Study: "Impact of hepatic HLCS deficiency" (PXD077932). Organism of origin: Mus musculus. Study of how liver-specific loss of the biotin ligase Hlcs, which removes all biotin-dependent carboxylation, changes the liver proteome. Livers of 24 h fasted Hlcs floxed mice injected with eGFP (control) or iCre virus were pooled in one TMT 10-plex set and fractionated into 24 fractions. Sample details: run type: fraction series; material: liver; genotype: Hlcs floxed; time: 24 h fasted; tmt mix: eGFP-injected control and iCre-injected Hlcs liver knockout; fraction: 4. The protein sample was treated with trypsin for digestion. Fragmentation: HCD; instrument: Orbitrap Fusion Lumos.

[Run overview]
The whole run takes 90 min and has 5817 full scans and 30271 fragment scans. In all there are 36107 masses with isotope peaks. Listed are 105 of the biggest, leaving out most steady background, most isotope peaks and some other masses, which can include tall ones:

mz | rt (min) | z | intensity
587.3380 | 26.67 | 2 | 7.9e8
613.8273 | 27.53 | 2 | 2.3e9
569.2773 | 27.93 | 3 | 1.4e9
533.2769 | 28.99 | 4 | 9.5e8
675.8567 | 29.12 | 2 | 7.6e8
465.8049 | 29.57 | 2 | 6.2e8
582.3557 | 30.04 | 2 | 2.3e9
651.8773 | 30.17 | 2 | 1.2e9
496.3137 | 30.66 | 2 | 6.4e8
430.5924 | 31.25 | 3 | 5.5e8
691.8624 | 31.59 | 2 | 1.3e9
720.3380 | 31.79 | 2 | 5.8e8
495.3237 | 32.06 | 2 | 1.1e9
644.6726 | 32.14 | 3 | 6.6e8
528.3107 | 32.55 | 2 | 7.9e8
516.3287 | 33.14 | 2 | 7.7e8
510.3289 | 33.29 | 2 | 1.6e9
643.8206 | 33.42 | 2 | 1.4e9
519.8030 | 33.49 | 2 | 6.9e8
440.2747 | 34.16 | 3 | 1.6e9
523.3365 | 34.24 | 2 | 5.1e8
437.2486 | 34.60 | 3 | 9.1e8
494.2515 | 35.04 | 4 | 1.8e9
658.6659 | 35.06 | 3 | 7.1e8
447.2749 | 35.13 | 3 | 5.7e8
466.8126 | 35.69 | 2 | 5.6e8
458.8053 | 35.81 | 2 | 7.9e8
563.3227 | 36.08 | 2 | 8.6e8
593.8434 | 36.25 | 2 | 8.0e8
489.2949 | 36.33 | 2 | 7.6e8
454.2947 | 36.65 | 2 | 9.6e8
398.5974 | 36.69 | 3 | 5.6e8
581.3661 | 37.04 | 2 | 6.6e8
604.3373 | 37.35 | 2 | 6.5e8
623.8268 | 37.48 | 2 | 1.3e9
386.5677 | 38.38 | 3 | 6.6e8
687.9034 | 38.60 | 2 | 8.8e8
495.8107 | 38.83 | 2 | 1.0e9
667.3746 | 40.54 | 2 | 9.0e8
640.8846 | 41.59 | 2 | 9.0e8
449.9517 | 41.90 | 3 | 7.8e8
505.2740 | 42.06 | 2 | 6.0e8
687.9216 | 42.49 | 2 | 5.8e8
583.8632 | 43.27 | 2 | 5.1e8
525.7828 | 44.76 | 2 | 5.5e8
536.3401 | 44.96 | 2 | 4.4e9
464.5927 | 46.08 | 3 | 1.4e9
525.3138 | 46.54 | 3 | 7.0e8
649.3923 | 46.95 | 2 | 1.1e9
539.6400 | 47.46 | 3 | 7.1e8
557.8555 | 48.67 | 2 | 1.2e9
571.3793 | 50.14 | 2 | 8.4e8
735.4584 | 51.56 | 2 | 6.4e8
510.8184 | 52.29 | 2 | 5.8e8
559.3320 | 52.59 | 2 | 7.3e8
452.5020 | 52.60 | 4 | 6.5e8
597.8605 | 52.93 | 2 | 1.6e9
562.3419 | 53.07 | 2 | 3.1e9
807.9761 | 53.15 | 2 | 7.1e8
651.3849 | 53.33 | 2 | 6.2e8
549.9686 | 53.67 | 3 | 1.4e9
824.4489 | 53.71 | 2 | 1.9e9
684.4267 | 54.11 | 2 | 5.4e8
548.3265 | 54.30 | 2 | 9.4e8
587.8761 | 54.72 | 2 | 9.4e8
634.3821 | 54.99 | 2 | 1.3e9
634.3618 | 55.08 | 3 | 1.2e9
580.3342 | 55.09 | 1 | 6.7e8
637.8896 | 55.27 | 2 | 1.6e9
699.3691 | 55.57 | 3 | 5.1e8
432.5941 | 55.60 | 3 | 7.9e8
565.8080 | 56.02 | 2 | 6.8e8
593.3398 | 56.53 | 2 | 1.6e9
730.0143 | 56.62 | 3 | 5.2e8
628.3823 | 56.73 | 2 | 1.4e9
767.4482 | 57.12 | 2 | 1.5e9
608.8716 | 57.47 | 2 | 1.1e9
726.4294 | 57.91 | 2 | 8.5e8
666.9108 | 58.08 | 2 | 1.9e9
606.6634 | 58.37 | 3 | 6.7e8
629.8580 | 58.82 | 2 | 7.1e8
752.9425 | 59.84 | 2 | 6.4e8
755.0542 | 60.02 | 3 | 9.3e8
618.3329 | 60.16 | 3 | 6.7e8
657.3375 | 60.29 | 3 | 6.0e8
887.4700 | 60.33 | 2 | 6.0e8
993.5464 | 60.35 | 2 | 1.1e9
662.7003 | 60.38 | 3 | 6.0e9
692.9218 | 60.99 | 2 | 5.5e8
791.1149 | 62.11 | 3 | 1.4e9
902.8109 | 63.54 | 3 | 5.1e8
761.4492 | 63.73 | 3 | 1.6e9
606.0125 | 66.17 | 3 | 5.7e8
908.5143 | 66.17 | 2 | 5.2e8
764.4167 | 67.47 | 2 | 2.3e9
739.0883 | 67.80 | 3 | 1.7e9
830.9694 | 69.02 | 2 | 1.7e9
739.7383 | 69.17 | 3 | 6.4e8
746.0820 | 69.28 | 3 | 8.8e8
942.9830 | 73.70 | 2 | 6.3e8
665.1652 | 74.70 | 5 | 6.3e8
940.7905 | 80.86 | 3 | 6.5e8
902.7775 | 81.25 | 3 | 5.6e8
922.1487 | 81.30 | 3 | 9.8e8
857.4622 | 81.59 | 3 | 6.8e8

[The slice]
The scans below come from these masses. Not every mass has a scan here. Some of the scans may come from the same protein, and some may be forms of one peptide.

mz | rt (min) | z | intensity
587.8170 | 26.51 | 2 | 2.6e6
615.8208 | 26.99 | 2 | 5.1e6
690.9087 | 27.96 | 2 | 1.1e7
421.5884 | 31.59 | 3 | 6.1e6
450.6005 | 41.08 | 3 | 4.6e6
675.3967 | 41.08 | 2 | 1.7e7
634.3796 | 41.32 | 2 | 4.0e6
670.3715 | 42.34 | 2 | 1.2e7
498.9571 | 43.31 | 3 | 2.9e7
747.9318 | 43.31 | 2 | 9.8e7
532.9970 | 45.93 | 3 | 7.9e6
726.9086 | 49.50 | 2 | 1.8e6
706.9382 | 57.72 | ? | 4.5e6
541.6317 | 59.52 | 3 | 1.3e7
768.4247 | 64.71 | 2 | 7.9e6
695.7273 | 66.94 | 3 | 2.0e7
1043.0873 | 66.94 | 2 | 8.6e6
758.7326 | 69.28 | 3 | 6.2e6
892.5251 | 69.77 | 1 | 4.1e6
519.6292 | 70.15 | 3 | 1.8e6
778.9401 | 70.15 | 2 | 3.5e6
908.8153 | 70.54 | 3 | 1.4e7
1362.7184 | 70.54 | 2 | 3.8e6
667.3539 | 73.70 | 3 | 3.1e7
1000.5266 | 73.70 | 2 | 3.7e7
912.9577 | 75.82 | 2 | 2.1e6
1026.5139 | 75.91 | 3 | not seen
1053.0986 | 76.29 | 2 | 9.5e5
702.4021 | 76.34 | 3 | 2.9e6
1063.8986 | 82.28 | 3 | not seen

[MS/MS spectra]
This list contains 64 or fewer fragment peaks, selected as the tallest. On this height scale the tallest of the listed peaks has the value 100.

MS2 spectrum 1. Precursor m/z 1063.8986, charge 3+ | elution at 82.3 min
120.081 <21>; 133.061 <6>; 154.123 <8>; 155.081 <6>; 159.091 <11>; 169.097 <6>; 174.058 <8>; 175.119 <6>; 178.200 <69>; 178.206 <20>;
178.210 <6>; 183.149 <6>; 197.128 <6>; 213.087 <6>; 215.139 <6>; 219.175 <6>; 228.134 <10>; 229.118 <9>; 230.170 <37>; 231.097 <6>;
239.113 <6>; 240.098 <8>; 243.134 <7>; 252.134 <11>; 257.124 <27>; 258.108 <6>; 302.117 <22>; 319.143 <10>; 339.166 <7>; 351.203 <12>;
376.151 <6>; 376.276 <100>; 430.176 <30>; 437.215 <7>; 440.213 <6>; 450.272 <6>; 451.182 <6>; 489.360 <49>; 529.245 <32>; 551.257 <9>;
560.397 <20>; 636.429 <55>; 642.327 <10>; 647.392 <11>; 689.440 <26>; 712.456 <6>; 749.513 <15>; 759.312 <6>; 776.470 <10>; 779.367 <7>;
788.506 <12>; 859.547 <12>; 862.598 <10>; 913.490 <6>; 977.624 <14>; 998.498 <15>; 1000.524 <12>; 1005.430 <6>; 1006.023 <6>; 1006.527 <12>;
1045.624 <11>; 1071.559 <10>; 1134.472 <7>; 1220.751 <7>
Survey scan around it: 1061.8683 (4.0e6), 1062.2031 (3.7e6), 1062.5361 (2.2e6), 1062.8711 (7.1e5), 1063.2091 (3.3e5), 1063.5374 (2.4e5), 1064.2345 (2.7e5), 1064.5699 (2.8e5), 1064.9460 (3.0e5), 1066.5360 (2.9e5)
Best match: (+42.01)-MQQVLENLTELPSSTGAEEIDLIFLK(+229.16) 90%
Source protein: Protein PALS2 (Pals2, Q9JLB0)
Peak annotations:
120.081 → immonium F
174.058 → b1
197.128 → LT-H2O internal
213.087 → TE-H2O internal
215.139 → LT internal
228.134 → QV internal
229.118 → ID internal
230.170 → intact tag
231.097 → TE internal
240.098 → GAE-H2O internal
243.134 → LE internal
257.124 → QQ internal
258.108 → GAE internal
302.117 → b2
376.276 → y1
430.176 → b3
489.360 → y2
529.245 → b4
636.429 → y3
642.327 → b5
749.513 → y4
862.598 → y5
977.624 → y6
998.498 → b8

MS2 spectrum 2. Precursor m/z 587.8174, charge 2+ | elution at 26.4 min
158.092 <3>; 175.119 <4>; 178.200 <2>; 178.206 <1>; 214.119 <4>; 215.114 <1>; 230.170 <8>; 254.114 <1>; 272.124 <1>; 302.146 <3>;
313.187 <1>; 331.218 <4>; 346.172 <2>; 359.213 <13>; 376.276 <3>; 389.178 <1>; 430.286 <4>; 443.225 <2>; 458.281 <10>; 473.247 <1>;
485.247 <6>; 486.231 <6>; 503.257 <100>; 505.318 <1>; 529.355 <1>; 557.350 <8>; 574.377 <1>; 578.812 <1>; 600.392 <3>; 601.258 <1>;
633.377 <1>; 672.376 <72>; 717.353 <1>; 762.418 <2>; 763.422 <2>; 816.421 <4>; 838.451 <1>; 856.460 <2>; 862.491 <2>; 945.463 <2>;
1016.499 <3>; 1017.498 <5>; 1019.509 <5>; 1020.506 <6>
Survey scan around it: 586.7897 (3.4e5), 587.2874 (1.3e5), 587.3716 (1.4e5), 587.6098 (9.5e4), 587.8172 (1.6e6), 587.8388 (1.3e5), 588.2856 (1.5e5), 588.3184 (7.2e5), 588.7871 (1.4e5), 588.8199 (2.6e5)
Best match: (+229.16)-EVVDPSSGR 99%
Source protein: WASH complex subunit 1 (Washc1, Q8VDD8)
Peak annotations:
158.092 → y1-NH3
175.119 → y1
215.114 → y2-NH3
230.170 → intact tag
254.114 → PSS-H2O internal
272.124 → PSS internal
302.146 → y3-NH3
331.218 → a1
359.213 → b1
389.178 → y4-NH3
430.286 → a2
458.281 → b2
485.247 → y5-H2O
486.231 → y5-NH3
503.257 → y5
529.355 → a3
557.350 → b3
578.812 → p-H2O^2+
601.258 → y6-NH3
672.376 → b4
717.353 → y7
816.421 → y8
838.451 → b6-H2O
856.460 → b6

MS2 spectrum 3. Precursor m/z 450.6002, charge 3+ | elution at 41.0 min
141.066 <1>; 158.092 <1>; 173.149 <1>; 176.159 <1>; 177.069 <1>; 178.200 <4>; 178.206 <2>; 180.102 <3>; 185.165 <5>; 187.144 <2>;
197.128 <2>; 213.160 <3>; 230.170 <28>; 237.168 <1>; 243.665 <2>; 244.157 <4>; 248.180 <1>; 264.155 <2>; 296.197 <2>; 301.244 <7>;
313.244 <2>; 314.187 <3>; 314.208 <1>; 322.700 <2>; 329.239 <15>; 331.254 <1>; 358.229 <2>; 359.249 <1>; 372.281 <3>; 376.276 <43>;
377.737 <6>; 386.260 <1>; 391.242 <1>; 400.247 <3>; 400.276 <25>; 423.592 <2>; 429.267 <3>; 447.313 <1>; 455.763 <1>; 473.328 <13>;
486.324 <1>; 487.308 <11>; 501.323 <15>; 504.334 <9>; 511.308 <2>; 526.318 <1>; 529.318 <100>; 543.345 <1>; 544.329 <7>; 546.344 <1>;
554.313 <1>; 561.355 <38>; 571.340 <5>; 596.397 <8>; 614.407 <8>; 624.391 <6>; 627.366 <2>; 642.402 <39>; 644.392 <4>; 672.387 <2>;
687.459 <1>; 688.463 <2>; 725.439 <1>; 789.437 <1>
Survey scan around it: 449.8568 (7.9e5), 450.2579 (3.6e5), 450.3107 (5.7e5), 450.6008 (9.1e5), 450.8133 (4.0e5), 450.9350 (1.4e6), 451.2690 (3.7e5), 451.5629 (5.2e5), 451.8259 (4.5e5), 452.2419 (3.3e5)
Best match: (+229.16)-VAELM(+15.99)GQK(+229.16) 99%
Source protein: Dihydropyrimidine dehydrogenase [NADP(+)] (Dpyd, Q8CHR6)
Peak annotations:
230.170 → intact tag
244.157 → y2-NH3^2+
301.244 → a1
329.239 → b1
359.249 → y1-NH3
372.281 → a2
376.276 → y1
400.276 → b2
429.267 → p-CH4SO^3+
486.324 → y2-H2O
487.308 → y2-NH3
501.323 → a3
504.334 → y2
511.308 → b3-H2O
529.318 → b3
543.345 → y3-H2O
544.329 → y3-NH3
561.355 → y3
614.407 → a4
624.391 → b4-H2O
642.402 → b4
644.392 → y4-CH4SO
725.439 → b5-CH4SO
789.437 → b5

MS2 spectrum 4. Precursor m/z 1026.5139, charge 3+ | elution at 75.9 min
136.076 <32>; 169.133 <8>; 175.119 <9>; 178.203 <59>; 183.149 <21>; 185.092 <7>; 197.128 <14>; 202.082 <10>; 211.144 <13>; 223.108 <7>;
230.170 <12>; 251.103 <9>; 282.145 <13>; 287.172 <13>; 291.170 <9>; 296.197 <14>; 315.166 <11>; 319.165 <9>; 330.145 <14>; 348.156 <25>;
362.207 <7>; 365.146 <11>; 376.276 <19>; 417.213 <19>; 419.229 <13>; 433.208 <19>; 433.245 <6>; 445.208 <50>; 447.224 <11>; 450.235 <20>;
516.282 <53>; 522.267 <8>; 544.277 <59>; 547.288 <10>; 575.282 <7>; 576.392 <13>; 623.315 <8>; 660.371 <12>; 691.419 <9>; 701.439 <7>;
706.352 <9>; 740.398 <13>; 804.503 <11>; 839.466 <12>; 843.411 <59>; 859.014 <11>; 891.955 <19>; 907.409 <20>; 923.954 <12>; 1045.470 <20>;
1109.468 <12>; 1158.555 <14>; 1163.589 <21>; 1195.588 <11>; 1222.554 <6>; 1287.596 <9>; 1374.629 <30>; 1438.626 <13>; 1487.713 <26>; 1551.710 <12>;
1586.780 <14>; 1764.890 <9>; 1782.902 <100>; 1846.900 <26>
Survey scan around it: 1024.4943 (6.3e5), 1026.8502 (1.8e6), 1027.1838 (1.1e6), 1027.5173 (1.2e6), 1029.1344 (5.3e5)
Best match: YSGGLPLPPSYVPVVLSELSDHM(+15.99)TFAER 90%
Source protein: UDP-glucuronosyltransferase (Ugt2b1, Q8R084)
Peak annotations:
136.076 → immonium Y
175.119 → y1
202.082 → SGG internal
223.108 → a2
251.103 → b2
282.145 → PPS internal
296.197 → VPV internal
315.166 → SGGL internal
330.145 → PSY-H2O internal
348.156 → PSY internal
365.146 → b4
445.208 → PPSY internal
447.224 → PSYV internal
522.267 → y4
544.277 → PPSYV internal
547.288 → a6
575.282 → b6
623.315 → y5
706.352 → y6-CH4SO
843.411 → y7-CH4SO
891.955 → y16-CH4SO^2+
907.409 → y7
923.954 → y16^2+
1045.470 → y9-CH4SO
1109.468 → y9
1158.555 → y10-CH4SO
1163.589 → y21-CH4SO^2+
1195.588 → y21^2+
1222.554 → y10
1287.596 → y11-CH4SO
1374.629 → y12-CH4SO
1438.626 → y12
1487.713 → y13-CH4SO
1551.710 → y13
1586.780 → y14-CH4SO
1782.902 → y16-CH4SO
1846.900 → y16

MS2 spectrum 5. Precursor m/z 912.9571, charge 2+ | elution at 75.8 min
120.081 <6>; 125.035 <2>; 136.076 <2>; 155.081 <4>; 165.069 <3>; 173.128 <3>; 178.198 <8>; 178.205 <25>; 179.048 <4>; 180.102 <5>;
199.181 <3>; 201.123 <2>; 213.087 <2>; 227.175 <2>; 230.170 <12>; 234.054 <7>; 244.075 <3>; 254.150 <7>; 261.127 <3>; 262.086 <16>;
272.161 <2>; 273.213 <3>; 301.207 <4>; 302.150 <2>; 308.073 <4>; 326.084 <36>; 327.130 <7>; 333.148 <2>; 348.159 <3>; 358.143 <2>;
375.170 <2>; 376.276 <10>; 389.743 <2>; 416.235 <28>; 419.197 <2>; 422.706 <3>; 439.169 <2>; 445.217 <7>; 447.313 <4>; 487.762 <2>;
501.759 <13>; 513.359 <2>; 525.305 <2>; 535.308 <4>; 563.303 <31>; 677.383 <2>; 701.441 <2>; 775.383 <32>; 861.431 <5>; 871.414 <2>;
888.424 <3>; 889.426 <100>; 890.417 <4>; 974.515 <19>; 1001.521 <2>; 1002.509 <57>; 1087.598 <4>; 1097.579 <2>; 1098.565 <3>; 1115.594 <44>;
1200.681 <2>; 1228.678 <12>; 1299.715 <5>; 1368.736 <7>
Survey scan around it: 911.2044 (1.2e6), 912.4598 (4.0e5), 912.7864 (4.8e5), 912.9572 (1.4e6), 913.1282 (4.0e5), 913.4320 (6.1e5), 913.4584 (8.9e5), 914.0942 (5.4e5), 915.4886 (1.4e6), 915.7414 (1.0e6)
Best match: (+229.16)-ADFPDNILIASIM(+15.99)C(+57.02) 99%
Source protein: Dihydropyrimidine dehydrogenase [NADP(+)] (Dpyd, Q8CHR6)
Peak annotations:
120.081 → immonium F
173.128 → SI-CO internal
179.048 → y1
199.181 → IL-CO internal
201.123 → SI internal
213.087 → PD internal
227.175 → IL internal
230.170 → intact tag
254.150 → IAS-H2O internal
261.127 → IM(+15.99) internal
262.086 → y2-CH4SO
272.161 → IAS internal
273.213 → a1
301.207 → b1
308.073 → y2-H2O
326.084 → y2
327.130 → PDN internal
348.159 → SIM(+15.99) internal
375.170 → y3-CH4SO
416.235 → b2
419.197 → ASIM(+15.99) internal
439.169 → y3
535.308 → a3
563.303 → b3
775.383 → b5
861.431 → a6
871.414 → b6-H2O
889.426 → b6
974.515 → a7
1002.509 → b7
1087.598 → a8
1097.579 → b8-H2O
1098.565 → b8-NH3
1115.594 → b8
1200.681 → a9
1228.678 → b9
1299.715 → b10
1368.736 → b11-H2O

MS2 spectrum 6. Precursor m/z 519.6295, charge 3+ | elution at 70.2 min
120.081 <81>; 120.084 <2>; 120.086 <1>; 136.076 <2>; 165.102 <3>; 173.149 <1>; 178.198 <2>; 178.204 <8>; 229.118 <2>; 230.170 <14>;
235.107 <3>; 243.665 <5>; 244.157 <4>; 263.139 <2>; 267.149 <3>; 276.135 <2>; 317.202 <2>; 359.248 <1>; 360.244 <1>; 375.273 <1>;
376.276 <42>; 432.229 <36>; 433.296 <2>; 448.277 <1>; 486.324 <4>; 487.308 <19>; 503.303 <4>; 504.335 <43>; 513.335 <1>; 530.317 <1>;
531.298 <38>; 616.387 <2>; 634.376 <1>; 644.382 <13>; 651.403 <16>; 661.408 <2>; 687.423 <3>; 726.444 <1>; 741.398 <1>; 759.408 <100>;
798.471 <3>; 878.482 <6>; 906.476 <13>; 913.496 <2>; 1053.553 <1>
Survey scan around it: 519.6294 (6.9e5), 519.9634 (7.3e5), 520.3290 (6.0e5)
Best match: (+229.16)-SDVLDFFQK(+229.16) 99%
Source protein: Kynurenine 3-monooxygenase (Kmo, Q91WN4)
Peak annotations:
120.081 → immonium F
229.118 → LD internal
230.170 → intact tag
244.157 → y2-NH3^2+
276.135 → FQ internal
317.202 → b1
359.248 → y1-NH3
376.276 → y1
432.229 → b2
486.324 → y2-H2O
487.308 → y2-NH3
503.303 → a3
504.335 → y2
531.298 → b3
616.387 → a4
634.376 → y3-NH3
644.382 → b4
651.403 → y3
741.398 → b5-H2O
759.408 → b5
798.471 → y4
878.482 → a6
906.476 → b6
913.496 → y5
1053.553 → b7

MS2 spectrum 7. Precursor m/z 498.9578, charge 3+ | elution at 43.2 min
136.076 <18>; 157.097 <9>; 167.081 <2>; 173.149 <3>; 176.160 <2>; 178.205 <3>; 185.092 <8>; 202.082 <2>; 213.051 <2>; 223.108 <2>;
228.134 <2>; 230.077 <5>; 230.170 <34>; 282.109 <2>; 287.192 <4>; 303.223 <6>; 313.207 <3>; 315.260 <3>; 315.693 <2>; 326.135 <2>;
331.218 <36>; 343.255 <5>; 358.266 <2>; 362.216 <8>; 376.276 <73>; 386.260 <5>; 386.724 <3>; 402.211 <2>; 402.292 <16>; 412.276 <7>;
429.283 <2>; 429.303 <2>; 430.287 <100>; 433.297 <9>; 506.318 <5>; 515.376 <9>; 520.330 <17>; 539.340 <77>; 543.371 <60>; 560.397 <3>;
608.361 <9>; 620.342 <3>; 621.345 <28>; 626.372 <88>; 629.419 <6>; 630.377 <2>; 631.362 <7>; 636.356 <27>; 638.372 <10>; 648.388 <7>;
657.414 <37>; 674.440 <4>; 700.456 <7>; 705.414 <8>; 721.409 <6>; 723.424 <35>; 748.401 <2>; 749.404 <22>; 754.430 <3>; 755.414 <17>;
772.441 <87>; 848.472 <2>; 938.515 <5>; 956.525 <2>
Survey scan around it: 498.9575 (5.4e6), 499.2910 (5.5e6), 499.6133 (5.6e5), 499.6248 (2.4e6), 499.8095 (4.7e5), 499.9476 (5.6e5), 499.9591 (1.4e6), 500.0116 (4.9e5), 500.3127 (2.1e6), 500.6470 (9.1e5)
Best match: (+229.16)-TVINDPSYK(+229.16) 99%
Source protein: UDP-glucuronosyltransferase (Ugt2b1, Q8R084)
Peak annotations:
136.076 → immonium Y
157.097 → PS-CO internal
167.081 → PS-H2O internal
185.092 → PS internal
202.082 → ND-CO internal
228.134 → IN internal
230.077 → ND internal
230.170 → intact tag
303.223 → a1
331.218 → b1
358.266 → y1-H2O
362.216 → y4^2+
376.276 → y1
402.292 → a2
412.276 → b2-H2O
430.287 → b2
515.376 → a3
539.340 → y2
543.371 → b3
608.361 → y3-H2O
626.372 → y3
629.419 → a4
657.414 → b4
705.414 → y4-H2O
723.424 → y4
754.430 → b5-H2O
755.414 → b5-NH3
772.441 → b5
938.515 → b7-H2O
956.525 → b7
Apparently also in the isolation window: (+229.16)-IYDQVQSGK(+229.16)/3 at m/z 499.29, with y2 433.297, b2 506.318, y3 520.330, b3 621.345, y4 648.388, b4 749.404, b5 848.472

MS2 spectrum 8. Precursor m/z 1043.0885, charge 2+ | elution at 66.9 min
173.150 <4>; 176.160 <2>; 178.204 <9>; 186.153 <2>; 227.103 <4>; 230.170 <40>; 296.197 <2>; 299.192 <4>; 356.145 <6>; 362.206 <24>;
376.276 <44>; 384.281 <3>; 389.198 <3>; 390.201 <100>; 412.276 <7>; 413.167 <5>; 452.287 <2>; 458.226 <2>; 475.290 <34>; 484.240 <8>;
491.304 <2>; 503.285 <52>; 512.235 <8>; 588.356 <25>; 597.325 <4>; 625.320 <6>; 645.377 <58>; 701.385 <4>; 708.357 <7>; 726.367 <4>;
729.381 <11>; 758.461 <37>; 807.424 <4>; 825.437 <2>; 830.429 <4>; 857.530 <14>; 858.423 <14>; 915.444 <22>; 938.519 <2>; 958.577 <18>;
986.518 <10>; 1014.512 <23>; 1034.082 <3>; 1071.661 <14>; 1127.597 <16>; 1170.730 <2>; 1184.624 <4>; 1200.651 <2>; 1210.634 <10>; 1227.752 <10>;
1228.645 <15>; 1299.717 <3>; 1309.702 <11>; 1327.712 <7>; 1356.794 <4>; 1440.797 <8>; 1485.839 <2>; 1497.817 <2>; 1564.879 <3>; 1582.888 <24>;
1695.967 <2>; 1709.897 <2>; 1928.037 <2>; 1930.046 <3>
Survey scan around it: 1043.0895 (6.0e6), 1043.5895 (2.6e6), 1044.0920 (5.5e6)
Best match: (+229.16)-C(+57.02)IPEEGVLTVLGPDK(+229.16) 99%
Source protein: Kynurenine 3-monooxygenase (Kmo, Q91WN4)
Peak annotations:
227.103 → PE internal
230.170 → intact tag
356.145 → PEE internal
362.206 → a1
376.276 → y1
390.201 → b1
413.167 → PEEG internal
475.290 → a2
491.304 → y2
503.285 → b2
512.235 → PEEGV internal
588.356 → y3
625.320 → PEEGVL internal
645.377 → y4
701.385 → a4
729.381 → b4
758.461 → y5
830.429 → a5
857.530 → y6
858.423 → b5
915.444 → b6
958.577 → y7
986.518 → a7
1014.512 → b7
1034.082 → p-H2O^2+
1071.661 → y8
1127.597 → b8
1170.730 → y9
1200.651 → a9
1210.634 → b9-H2O
1227.752 → y10
1228.645 → b9
1299.717 → a10
1309.702 → b10-H2O
1327.712 → b10
1356.794 → y11
1440.797 → b11
1485.839 → y12
1497.817 → b12
1564.879 → y13-H2O
1582.888 → y13
1695.967 → y14
1709.897 → b14

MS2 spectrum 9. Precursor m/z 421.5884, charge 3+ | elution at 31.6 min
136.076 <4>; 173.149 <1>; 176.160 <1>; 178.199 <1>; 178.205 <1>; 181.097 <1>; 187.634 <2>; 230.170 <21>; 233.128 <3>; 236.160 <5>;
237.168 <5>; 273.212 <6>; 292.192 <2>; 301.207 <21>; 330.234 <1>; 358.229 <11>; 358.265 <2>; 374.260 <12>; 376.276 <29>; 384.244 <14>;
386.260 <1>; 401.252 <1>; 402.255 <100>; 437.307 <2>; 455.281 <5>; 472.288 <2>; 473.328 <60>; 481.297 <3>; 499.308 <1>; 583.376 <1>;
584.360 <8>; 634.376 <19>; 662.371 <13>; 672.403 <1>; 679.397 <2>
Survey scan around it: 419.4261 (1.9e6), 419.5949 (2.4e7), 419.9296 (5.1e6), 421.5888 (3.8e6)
Best match: (+229.16)-ATPYQPK(+229.16) 99%
Source protein: Dihydropyrimidine dehydrogenase [NADP(+)] (Dpyd, Q8CHR6)
Peak annotations:
136.076 → immonium Y
230.170 → intact tag
237.168 → y2^2+
273.212 → a1
301.207 → b1
358.265 → y1-H2O
374.260 → a2
376.276 → y1
384.244 → b2-H2O
402.255 → b2
473.328 → y2
481.297 → b3-H2O
499.308 → b3
583.376 → y3-H2O
584.360 → y3-NH3
634.376 → a4
662.371 → b4

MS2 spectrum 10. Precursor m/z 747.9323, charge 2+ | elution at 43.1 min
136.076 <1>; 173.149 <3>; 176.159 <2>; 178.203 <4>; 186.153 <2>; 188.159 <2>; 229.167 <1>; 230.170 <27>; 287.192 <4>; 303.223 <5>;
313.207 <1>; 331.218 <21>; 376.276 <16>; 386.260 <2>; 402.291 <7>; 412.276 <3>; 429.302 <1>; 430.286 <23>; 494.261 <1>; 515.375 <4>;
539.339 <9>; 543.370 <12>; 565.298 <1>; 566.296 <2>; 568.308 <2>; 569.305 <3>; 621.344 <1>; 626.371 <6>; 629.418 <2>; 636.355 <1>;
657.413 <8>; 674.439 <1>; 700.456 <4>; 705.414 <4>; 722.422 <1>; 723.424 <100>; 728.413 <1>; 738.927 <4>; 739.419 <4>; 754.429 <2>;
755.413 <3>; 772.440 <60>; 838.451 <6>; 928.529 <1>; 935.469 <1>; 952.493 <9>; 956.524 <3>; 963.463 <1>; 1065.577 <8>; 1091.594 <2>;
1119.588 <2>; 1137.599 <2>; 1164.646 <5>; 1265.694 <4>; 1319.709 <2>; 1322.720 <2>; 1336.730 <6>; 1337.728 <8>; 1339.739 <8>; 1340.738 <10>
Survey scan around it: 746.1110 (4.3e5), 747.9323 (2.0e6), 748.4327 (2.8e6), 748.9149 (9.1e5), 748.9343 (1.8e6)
The same neutral mass as scan 7, in a different charge state and at about the same time. Shared peaks include that scan's b3, b4, b5, b7, y1, y2, y3 and y4.
Best match: (+229.16)-TVINDPSYK(+229.16) 99%
Source protein: UDP-glucuronosyltransferase (Ugt2b1, Q8R084)
Peak annotations:
136.076 → immonium Y
230.170 → intact tag
303.223 → a1
331.218 → b1
376.276 → y1
402.291 → a2
412.276 → b2-H2O
430.286 → b2
515.375 → a3
539.339 → y2
543.370 → b3
626.371 → y3
629.418 → a4
657.413 → b4
705.414 → y4-H2O
723.424 → y4
738.927 → p-H2O^2+
739.419 → p-NH3^2+
754.429 → b5-H2O
755.413 → b5-NH3
772.440 → b5
838.451 → y5
928.529 → a7
935.469 → y6-NH3
952.493 → y6
956.524 → b7
1065.577 → y7
1091.594 → a8
1119.588 → b8
1164.646 → y8

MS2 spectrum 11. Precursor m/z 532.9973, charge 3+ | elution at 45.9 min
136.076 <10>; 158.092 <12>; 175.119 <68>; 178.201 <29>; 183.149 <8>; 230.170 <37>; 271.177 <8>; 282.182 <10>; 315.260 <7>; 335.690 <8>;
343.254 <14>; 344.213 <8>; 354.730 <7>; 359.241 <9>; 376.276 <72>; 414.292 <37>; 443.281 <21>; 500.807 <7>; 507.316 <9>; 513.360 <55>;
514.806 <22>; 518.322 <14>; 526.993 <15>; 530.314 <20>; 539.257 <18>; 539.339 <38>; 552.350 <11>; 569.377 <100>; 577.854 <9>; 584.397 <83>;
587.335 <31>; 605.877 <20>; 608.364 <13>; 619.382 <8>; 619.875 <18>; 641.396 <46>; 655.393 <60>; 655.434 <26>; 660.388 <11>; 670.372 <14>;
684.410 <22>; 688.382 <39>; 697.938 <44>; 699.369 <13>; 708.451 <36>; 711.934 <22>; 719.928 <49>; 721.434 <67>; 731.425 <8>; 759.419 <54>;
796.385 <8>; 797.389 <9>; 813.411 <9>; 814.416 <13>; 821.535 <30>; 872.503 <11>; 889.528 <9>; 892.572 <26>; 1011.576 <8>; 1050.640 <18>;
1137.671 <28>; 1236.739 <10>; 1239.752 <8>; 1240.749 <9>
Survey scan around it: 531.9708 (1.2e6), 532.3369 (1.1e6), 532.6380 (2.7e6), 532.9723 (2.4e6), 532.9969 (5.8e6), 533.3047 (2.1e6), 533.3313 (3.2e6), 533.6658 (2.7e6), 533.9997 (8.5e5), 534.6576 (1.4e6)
Best match: (+229.16)-GGVSGTAIRPIALR 99%
Source protein: Dihydropyrimidine dehydrogenase [NADP(+)] (Dpyd, Q8CHR6)
Peak annotations:
158.092 → y1-NH3
175.119 → y1
230.170 → intact tag
271.177 → y2-NH3
282.182 → PIA internal
344.213 → b2
354.730 → y6-NH3^2+
359.241 → y3
443.281 → b3
514.806 → b9^2+
526.993 → p-H2O^3+
530.314 → b4
552.350 → y5-NH3
569.377 → y5
577.854 → y11^2+
587.335 → b5
619.875 → b11^2+
655.393 → b12^2+
660.388 → a6
670.372 → b6-H2O
688.382 → b6
708.451 → y6-NH3
711.934 → b13^2+
731.425 → a7
759.419 → b7
821.535 → y7-NH3
872.503 → b8
892.572 → y8-NH3
1011.576 → b9-NH3
1050.640 → y10-NH3
1137.671 → y11-NH3
1236.739 → y12-NH3

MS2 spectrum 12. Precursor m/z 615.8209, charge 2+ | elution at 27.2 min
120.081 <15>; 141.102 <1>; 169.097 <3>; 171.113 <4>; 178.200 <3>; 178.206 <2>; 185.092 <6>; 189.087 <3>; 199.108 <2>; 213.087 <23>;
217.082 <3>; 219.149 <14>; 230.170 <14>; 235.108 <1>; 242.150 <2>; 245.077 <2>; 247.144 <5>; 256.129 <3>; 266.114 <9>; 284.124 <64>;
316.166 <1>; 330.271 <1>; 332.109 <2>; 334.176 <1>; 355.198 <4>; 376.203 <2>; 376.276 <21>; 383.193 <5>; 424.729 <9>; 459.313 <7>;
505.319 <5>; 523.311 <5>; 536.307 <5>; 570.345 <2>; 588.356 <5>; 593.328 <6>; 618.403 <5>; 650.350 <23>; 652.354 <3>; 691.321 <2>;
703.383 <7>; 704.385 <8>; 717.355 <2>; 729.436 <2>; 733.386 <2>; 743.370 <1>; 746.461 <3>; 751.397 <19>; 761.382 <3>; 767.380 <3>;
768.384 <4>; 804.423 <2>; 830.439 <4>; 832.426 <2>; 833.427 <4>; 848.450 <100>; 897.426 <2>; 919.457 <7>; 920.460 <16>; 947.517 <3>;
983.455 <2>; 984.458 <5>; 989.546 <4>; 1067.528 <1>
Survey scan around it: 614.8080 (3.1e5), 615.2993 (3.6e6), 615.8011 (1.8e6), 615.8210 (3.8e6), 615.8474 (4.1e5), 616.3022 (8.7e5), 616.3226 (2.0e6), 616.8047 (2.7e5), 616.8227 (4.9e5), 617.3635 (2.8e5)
Best match: DPAVPTGGC(+57.02)K(+229.16) 99%
Source protein: Aldehyde dehydrogenase family 16 member A1 (Aldh16a1, Q571I9)
Peak annotations:
141.102 → PA-CO internal
169.097 → PA internal
171.113 → AV internal
185.092 → a2
199.108 → PT internal
213.087 → b2
230.170 → intact tag
256.129 → a3
266.114 → b3-H2O
284.124 → b3
355.198 → a4
376.203 → y5^2+
376.276 → y1
383.193 → b4
424.729 → y6^2+
536.307 → y2
593.328 → y3
650.350 → y4
733.386 → y5-H2O
751.397 → y5
830.439 → y6-H2O
848.450 → y6
947.517 → y7

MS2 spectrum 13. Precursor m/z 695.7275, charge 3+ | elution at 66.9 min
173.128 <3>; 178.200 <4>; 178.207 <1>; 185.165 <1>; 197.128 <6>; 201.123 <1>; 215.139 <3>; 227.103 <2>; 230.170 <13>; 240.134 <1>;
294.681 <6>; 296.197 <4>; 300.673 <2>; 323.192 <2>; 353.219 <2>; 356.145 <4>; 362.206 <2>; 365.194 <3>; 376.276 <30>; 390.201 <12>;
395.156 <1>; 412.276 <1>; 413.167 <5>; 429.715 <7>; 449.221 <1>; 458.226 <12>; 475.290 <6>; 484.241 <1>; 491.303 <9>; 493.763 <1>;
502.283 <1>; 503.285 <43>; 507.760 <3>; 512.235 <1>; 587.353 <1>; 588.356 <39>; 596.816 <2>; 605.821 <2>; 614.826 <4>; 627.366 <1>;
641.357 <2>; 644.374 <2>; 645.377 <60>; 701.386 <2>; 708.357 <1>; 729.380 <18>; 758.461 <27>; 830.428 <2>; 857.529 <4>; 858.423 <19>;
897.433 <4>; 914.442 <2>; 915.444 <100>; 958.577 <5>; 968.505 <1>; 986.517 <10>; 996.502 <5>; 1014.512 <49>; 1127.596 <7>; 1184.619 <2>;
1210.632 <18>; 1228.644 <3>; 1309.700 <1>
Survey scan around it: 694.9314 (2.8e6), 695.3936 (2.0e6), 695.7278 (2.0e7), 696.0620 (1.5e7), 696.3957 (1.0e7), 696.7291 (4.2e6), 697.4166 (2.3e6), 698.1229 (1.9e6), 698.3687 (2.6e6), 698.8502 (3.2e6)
The same neutral mass as scan 8, in a different charge state and at about the same time. The peaks in common include that scan's b9, y1, y2, y3, y4, y5, y6 and y7.
Best match: (+229.16)-C(+57.02)IPEEGVLTVLGPDK(+229.16) 99%
Source protein: Kynurenine 3-monooxygenase (Kmo, Q91WN4)
Peak annotations:
173.128 → TV-CO internal
197.128 → LT-H2O internal
201.123 → TV internal
215.139 → LT internal
227.103 → PE internal
230.170 → intact tag
294.681 → y3^2+
323.192 → y4^2+
356.145 → PEE internal
362.206 → a1
376.276 → y1
390.201 → b1
413.167 → PEEG internal
475.290 → a2
491.303 → y2
503.285 → b2
512.235 → PEEGV internal
588.356 → y3
627.366 → y4-H2O
645.377 → y4
701.386 → a4
729.380 → b4
758.461 → y5
830.428 → a5
857.529 → y6
858.423 → b5
897.433 → b6-H2O
915.444 → b6
958.577 → y7
986.517 → a7
996.502 → b7-H2O
1014.512 → b7
1127.596 → b8
1210.632 → b9-H2O
1228.644 → b9
1309.700 → b10-H2O

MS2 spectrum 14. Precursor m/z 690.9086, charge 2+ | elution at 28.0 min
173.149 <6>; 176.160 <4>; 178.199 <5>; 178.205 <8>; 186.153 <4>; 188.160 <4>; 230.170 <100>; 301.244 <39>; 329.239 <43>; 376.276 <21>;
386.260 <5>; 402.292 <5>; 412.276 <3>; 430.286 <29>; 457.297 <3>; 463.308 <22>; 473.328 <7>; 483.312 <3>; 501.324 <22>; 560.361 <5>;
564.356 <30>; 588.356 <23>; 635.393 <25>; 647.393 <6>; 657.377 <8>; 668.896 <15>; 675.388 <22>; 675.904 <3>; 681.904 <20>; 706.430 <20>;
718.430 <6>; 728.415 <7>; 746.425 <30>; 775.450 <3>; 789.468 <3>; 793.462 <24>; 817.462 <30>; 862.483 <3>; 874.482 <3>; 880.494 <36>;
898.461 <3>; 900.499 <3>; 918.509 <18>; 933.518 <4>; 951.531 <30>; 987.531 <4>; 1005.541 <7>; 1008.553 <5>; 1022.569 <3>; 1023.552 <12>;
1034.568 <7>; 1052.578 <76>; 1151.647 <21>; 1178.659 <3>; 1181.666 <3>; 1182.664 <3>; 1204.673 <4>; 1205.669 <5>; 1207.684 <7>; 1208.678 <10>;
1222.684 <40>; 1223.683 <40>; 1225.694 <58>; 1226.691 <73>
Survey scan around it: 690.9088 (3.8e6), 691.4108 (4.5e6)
Best match: (+229.16)-VTASSAATSK(+229.16) 99%
Source protein: Calpastatin (Cast, P51125)
Peak annotations:
230.170 → intact tag
301.244 → a1
329.239 → b1
376.276 → y1
402.292 → a2
412.276 → b2-H2O
430.286 → b2
463.308 → y2
473.328 → a3
483.312 → b3-H2O
501.324 → b3
560.361 → a4
564.356 → y3
588.356 → b4
635.393 → y4
647.393 → a5
657.377 → b5-H2O
675.388 → b5
681.904 → p-H2O^2+
706.430 → y5
718.430 → a6
728.415 → b6-H2O
746.425 → b6
775.450 → y6-H2O
789.468 → a7
793.462 → y6
817.462 → b7
862.483 → y7-H2O
880.494 → y7
900.499 → b8-H2O
918.509 → b8
933.518 → y8-H2O
951.531 → y8
987.531 → b9-H2O
1005.541 → b9
1034.568 → y9-H2O
1052.578 → y9

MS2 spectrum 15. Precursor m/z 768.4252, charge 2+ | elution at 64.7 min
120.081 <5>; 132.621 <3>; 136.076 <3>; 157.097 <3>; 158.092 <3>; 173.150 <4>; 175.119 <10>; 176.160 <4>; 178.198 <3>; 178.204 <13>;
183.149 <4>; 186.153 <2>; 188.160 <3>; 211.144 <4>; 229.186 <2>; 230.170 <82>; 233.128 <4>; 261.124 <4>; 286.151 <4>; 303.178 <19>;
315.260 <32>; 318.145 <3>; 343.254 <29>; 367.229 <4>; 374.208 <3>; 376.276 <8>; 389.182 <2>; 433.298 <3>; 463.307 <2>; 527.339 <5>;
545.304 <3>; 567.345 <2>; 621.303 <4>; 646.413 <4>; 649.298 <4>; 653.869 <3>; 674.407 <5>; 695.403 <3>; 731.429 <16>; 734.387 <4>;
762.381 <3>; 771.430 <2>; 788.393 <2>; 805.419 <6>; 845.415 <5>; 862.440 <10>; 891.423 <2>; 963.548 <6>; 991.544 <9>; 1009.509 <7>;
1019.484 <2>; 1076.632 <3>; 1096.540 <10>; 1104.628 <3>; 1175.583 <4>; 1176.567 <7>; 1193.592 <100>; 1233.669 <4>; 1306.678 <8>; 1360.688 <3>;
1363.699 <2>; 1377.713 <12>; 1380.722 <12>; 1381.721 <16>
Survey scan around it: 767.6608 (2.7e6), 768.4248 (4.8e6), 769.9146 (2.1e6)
Best match: (+229.16)-LPSFGPYLEQR 99%
Source protein: Dihydropyrimidine dehydrogenase [NADP(+)] (Dpyd, Q8CHR6)
Peak annotations:
120.081 → immonium F
136.076 → immonium Y
158.092 → y1-NH3
175.119 → y1
230.170 → intact tag
233.128 → PY-CO internal
261.124 → PY internal
286.151 → y2-NH3
303.178 → y2
315.260 → a1
318.145 → GPY internal
343.254 → b1
374.208 → PYL internal
389.182 → PSFG internal
527.339 → b3
545.304 → y4
646.413 → a4
649.298 → PSFGPY internal
674.407 → b4
731.429 → b5
788.393 → y6-NH3
805.419 → y6
845.415 → y7-NH3
862.440 → y7
963.548 → a7
991.544 → b7
1009.509 → y8
1076.632 → a8
1096.540 → y9
1104.628 → b8
1175.583 → y10-H2O
1176.567 → y10-NH3
1193.592 → y10
1233.669 → b9

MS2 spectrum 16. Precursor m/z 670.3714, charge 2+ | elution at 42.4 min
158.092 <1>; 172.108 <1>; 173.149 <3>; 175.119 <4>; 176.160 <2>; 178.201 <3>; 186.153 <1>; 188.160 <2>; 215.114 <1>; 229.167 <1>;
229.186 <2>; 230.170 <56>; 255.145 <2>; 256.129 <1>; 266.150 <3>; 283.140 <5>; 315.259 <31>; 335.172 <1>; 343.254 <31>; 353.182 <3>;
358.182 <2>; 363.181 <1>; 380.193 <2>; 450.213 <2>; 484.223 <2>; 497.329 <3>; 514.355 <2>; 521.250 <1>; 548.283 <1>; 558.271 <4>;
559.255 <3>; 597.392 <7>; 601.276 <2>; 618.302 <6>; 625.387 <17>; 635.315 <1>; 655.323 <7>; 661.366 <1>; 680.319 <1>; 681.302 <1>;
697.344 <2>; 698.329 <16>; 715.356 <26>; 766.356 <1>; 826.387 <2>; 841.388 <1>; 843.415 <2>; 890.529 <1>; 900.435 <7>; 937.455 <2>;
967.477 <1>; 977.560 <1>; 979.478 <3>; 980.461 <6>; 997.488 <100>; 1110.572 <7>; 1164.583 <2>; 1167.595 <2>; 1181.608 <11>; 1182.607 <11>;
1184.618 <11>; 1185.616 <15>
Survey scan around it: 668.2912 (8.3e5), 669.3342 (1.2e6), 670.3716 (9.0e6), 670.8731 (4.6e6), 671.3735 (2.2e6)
Best match: (+229.16)-LPGQPPASMGR 99%
Source protein: Rab GDP dissociation inhibitor beta (Gdi2, Q61598)
Peak annotations:
158.092 → y1-NH3
175.119 → y1
215.114 → y2-NH3
230.170 → intact tag
256.129 → PAS internal
266.150 → PPA internal
283.140 → PGQ internal
315.259 → a1
343.254 → b1
353.182 → PPAS internal
358.182 → y7^2+
363.181 → y3
380.193 → PGQP internal
450.213 → y4
484.223 → PPASM internal
497.329 → b3
521.250 → y5
548.283 → PGQPPA internal
597.392 → a4
601.276 → y6-NH3
618.302 → y6
625.387 → b4
661.366 → p-H2O^2+
697.344 → y7-H2O
698.329 → y7-NH3
715.356 → y7
826.387 → y8-NH3
843.415 → y8
890.529 → b7
900.435 → y9
977.560 → b8
979.478 → y10-H2O
980.461 → y10-NH3
997.488 → y10

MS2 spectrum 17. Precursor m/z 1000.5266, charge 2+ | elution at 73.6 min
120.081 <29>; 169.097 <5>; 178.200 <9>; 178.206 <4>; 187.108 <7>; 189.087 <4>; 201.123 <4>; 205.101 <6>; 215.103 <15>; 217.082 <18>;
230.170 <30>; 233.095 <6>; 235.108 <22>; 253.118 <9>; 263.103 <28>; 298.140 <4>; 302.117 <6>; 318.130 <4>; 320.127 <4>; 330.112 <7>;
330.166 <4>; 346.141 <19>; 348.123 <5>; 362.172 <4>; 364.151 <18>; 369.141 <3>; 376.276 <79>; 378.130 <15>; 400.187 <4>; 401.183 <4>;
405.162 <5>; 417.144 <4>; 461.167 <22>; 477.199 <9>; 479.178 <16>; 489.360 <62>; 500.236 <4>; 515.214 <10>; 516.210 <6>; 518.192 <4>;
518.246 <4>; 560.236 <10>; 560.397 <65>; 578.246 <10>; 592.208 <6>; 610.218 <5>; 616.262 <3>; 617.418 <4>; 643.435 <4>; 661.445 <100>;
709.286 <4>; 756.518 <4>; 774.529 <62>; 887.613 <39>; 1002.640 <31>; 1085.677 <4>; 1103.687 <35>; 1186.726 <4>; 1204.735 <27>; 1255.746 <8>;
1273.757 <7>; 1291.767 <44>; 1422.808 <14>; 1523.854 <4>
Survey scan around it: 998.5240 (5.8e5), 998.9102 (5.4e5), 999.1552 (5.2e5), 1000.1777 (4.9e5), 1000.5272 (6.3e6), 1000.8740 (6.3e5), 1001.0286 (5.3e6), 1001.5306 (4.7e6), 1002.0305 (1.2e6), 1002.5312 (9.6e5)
Best match: VDFDTMSTTDLLTALK(+229.16) 99%
Source protein: UDP-glucuronosyltransferase (Ugt2b1, Q8R084)
Peak annotations:
120.081 → immonium F
187.108 → a2
189.087 → ST internal
205.101 → TM-CO internal
215.103 → b2
217.082 → DT internal
230.170 → intact tag
233.095 → TM internal
235.108 → DF-CO internal
263.103 → DF internal
302.117 → TMS-H2O internal
318.130 → TTD internal
320.127 → TMS internal
330.112 → DTM-H2O internal
330.166 → TDL internal
346.141 → FDT-H2O internal
348.123 → DTM internal
362.172 → b3
364.151 → FDT internal
376.276 → y1
378.130 → DFD internal
405.162 → STTD internal
477.199 → b4
479.178 → DFDT internal
489.360 → y2
560.236 → b5-H2O
560.397 → y3
578.246 → b5
643.435 → y4-H2O
661.445 → y4
709.286 → b6
756.518 → y5-H2O
774.529 → y5
887.613 → y6
1002.640 → y7
1085.677 → y8-H2O
1103.687 → y8
1186.726 → y9-H2O
1204.735 → y9
1273.757 → y10-H2O
1291.767 → y10
1422.808 → y11
1523.854 → y12

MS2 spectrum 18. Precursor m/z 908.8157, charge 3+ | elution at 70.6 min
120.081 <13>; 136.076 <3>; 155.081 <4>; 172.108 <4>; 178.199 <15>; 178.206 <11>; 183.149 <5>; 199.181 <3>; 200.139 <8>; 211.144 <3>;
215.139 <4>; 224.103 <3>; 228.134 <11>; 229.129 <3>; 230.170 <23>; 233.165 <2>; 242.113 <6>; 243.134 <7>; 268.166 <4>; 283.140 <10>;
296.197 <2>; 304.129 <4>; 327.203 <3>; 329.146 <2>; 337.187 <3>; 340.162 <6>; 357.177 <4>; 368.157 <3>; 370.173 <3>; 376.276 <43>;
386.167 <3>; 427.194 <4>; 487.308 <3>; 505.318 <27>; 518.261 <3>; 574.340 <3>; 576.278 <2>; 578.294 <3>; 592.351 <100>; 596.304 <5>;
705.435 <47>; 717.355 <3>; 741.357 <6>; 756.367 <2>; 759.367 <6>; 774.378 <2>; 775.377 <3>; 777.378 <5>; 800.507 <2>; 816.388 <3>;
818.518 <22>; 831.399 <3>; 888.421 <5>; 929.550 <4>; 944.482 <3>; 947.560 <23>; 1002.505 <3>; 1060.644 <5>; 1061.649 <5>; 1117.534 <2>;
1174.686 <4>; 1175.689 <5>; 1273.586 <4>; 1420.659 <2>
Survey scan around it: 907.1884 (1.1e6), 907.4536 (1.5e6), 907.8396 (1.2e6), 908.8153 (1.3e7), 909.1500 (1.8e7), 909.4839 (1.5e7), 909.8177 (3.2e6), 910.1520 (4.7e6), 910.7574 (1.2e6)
Best match: GTTSGPLYGPGQSSFLNIELISEK(+229.16) 90%
Source protein: Dihydropyrimidine dehydrogenase [NADP(+)] (Dpyd, Q8CHR6)
Peak annotations:
120.081 → immonium F
136.076 → immonium Y
155.081 → GP internal
183.149 → PL-CO internal
200.139 → LN-CO internal
211.144 → PL internal
215.139 → IE-CO internal
228.134 → LN internal
230.170 → intact tag
242.113 → b3-H2O
243.134 → IE internal
268.166 → GPL internal
283.140 → PGQ internal
329.146 → b4-H2O
340.162 → GPGQ internal
357.177 → NIE internal
370.173 → PGQS internal
376.276 → y1
386.167 → b5-H2O
487.308 → y2-H2O
505.318 → y2
574.340 → y3-H2O
592.351 → y3
596.304 → b7-H2O
705.435 → y4
759.367 → b8-H2O
777.378 → b8
800.507 → y5-H2O
816.388 → b9-H2O
818.518 → y5
929.550 → y6-H2O
947.560 → y6
1060.644 → y7
1061.649 → y7 13C
1174.686 → y8
1175.689 → y8 13C

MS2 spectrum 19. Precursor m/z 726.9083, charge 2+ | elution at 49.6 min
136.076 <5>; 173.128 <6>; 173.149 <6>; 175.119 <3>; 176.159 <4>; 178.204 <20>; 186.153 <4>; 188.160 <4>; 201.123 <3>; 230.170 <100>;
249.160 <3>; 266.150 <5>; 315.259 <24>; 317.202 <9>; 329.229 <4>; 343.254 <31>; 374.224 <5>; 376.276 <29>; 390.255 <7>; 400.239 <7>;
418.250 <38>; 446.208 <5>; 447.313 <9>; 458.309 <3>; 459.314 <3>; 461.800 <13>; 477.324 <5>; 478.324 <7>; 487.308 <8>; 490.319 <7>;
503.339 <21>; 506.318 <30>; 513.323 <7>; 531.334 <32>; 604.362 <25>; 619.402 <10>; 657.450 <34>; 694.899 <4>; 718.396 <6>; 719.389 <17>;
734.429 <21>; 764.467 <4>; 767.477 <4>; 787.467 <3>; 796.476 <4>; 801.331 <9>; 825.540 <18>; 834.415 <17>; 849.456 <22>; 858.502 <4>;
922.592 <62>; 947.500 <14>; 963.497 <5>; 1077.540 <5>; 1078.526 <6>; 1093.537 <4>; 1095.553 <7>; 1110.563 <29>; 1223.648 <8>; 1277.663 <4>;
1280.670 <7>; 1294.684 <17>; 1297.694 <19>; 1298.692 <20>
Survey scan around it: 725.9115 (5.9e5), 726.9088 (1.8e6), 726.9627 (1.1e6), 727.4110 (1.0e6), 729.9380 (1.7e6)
Best match: (+229.16)-IYIDDNNK(+229.16) 99%
Source protein: Phosphatidylinositol 5-phosphate 4-kinase type-2 alpha (Pip4k2a, O70172)
Peak annotations:
136.076 → immonium Y
230.170 → intact tag
315.259 → a1
343.254 → b1
376.276 → y1
478.324 → a2
490.319 → y2
506.318 → b2
604.362 → y3
619.402 → b3
718.396 → p-NH3^2+
719.389 → y4
734.429 → b4
834.415 → y5
849.456 → b5
947.500 → y6
963.497 → b6
1077.540 → b7
1093.537 → y7-NH3
1110.563 → y7

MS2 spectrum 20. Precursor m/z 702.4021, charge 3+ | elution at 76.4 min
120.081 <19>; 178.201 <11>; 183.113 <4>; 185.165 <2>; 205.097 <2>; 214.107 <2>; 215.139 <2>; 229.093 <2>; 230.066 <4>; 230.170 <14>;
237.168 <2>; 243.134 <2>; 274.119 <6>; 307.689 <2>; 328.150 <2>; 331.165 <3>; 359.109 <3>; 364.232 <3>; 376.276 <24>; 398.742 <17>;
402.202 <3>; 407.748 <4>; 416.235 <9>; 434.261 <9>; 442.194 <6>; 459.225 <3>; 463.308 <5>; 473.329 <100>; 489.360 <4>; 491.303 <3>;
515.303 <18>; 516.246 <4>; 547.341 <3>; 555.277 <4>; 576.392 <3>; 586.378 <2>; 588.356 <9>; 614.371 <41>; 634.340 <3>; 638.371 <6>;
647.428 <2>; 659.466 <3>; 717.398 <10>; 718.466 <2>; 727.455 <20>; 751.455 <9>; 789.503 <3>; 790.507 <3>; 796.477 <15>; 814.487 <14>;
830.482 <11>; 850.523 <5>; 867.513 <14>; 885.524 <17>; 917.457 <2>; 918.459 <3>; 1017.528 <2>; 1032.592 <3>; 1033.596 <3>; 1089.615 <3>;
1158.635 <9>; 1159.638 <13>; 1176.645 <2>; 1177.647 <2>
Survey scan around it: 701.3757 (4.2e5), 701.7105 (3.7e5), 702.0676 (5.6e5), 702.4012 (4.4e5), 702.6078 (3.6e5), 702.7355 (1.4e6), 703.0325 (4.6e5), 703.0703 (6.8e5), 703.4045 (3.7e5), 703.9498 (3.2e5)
Best match: (+229.16)-ADVVISAFGSVLEDPK(+229.16) 99%
Source protein: Dihydropyrimidine dehydrogenase [NADP(+)] (Dpyd, Q8CHR6)
Peak annotations:
120.081 → immonium F
205.097 → FG internal
215.139 → LE-CO internal
230.170 → intact tag
237.168 → y2^2+
243.134 → LE internal
376.276 → y1
416.235 → b2
473.329 → y2
515.303 → b3
586.378 → a4
588.356 → y3
614.371 → b4
717.398 → y4
727.455 → b5
796.477 → b6-H2O
814.487 → b6
830.482 → y5
867.513 → b7-H2O
885.524 → b7
1032.592 → b8
1033.596 → b8 13C
1089.615 → b9
1158.635 → b10-H2O
1176.645 → b10
1177.647 → b10 13C

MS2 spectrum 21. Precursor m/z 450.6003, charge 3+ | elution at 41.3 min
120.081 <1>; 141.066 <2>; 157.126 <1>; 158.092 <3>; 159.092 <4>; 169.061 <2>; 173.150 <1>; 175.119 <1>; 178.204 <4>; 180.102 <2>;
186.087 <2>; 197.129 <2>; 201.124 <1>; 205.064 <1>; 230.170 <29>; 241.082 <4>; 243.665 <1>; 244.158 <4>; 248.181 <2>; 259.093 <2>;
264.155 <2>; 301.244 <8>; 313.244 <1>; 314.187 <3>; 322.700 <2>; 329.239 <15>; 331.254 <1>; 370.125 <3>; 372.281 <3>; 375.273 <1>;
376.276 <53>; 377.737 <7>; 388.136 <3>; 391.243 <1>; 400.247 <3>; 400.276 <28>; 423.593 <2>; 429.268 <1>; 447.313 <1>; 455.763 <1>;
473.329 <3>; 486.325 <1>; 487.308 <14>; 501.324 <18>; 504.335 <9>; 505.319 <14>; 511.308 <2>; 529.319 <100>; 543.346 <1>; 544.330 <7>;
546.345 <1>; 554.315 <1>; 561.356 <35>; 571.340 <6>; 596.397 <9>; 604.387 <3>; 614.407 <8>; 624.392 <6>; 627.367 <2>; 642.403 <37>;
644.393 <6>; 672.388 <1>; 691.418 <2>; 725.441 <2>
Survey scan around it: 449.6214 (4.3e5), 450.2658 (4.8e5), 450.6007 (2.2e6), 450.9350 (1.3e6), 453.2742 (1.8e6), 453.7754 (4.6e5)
The same precursor as scan 3 and at about the same time. Recurring here: scan 3's b1, b2, b3, b4, y1, y2 and y3.
Best match: (+229.16)-VAELM(+15.99)GQK(+229.16) 99%
Source protein: Dihydropyrimidine dehydrogenase [NADP(+)] (Dpyd, Q8CHR6)
Peak annotations:
158.092 → GQ-CO internal
186.087 → GQ internal
205.064 → M(+15.99)G internal
230.170 → intact tag
244.158 → y2-NH3^2+
301.244 → a1
329.239 → b1
372.281 → a2
376.276 → y1
400.276 → b2
429.268 → p-CH4SO^3+
486.325 → y2-H2O
487.308 → y2-NH3
501.324 → a3
504.335 → y2
511.308 → b3-H2O
529.319 → b3
543.346 → y3-H2O
544.330 → y3-NH3
561.356 → y3
614.407 → a4
624.392 → b4-H2O
642.403 → b4
644.393 → y4-CH4SO
725.441 → b5-CH4SO

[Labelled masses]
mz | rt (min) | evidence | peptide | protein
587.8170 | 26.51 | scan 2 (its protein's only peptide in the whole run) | (+229.16)-EVVDPSSGR | Washc1 (rests on one peptide)
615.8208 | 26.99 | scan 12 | DPAVPTGGC(+57.02)K(+229.16) | Aldh16a1
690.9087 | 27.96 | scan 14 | (+229.16)-VTASSAATSK(+229.16) | Cast
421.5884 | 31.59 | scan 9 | (+229.16)-ATPYQPK(+229.16) | Dpyd
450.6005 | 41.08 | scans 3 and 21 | (+229.16)-VAELM(+15.99)GQK(+229.16) | Dpyd
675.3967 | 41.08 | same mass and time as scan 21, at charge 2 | (+229.16)-VAELM(+15.99)GQK(+229.16) | Dpyd
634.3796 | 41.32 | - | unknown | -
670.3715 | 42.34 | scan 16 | (+229.16)-LPGQPPASMGR | Gdi2
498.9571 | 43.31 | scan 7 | (+229.16)-TVINDPSYK(+229.16) | Ugt2b1
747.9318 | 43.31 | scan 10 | (+229.16)-TVINDPSYK(+229.16) | Ugt2b1
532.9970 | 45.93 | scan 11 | (+229.16)-GGVSGTAIRPIALR | Dpyd
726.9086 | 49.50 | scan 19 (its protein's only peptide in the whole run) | (+229.16)-IYIDDNNK(+229.16) | Pip4k2a (rests on one peptide)
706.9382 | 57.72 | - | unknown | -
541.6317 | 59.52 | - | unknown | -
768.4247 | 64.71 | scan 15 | (+229.16)-LPSFGPYLEQR | Dpyd
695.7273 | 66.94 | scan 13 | (+229.16)-C(+57.02)IPEEGVLTVLGPDK(+229.16) | Kmo
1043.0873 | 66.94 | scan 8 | (+229.16)-C(+57.02)IPEEGVLTVLGPDK(+229.16) | Kmo
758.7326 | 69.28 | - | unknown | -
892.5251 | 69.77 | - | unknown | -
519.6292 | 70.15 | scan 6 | (+229.16)-SDVLDFFQK(+229.16) | Kmo
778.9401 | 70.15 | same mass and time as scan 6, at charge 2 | (+229.16)-SDVLDFFQK(+229.16) | Kmo
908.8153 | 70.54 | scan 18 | GTTSGPLYGPGQSSFLNIELISEK(+229.16) | Dpyd
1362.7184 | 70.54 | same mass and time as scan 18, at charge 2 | GTTSGPLYGPGQSSFLNIELISEK(+229.16) | Dpyd
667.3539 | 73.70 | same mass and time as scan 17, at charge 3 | VDFDTMSTTDLLTALK(+229.16) | Ugt2b1
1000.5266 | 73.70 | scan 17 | VDFDTMSTTDLLTALK(+229.16) | Ugt2b1
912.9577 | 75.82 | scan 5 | (+229.16)-ADFPDNILIASIM(+15.99)C(+57.02) | Dpyd
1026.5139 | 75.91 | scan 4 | YSGGLPLPPSYVPVVLSELSDHM(+15.99)TFAER | Ugt2b1
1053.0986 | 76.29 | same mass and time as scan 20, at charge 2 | (+229.16)-ADVVISAFGSVLEDPK(+229.16) | Dpyd
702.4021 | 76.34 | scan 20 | (+229.16)-ADVVISAFGSVLEDPK(+229.16) | Dpyd
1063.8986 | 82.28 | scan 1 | (+42.01)-MQQVLENLTELPSSTGAEEIDLIFLK(+229.16) | Pals2

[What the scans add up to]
- Scans 3, 5, 9, 11, 15, 18, 20 and 21: 7 peptides of Dihydropyrimidine dehydrogenase [NADP(+)] (Dpyd, Q8CHR6). These scans cover residues 431-446, 593-616, 630-643, 763-776, 868-886 and 1008-1014 of its 1025 residues.
- Scans 4, 7, 10 and 17: 3 peptides of UDP-glucuronosyltransferase (Ugt2b1, Q8R084). These scans cover residues 184-211 and 416-440 of its 529 residues.
- Scans 6, 8 and 13: 2 peptides of Kynurenine 3-monooxygenase (Kmo, Q91WN4). These scans cover residues 139-153 and 251-259 of its 479 residues.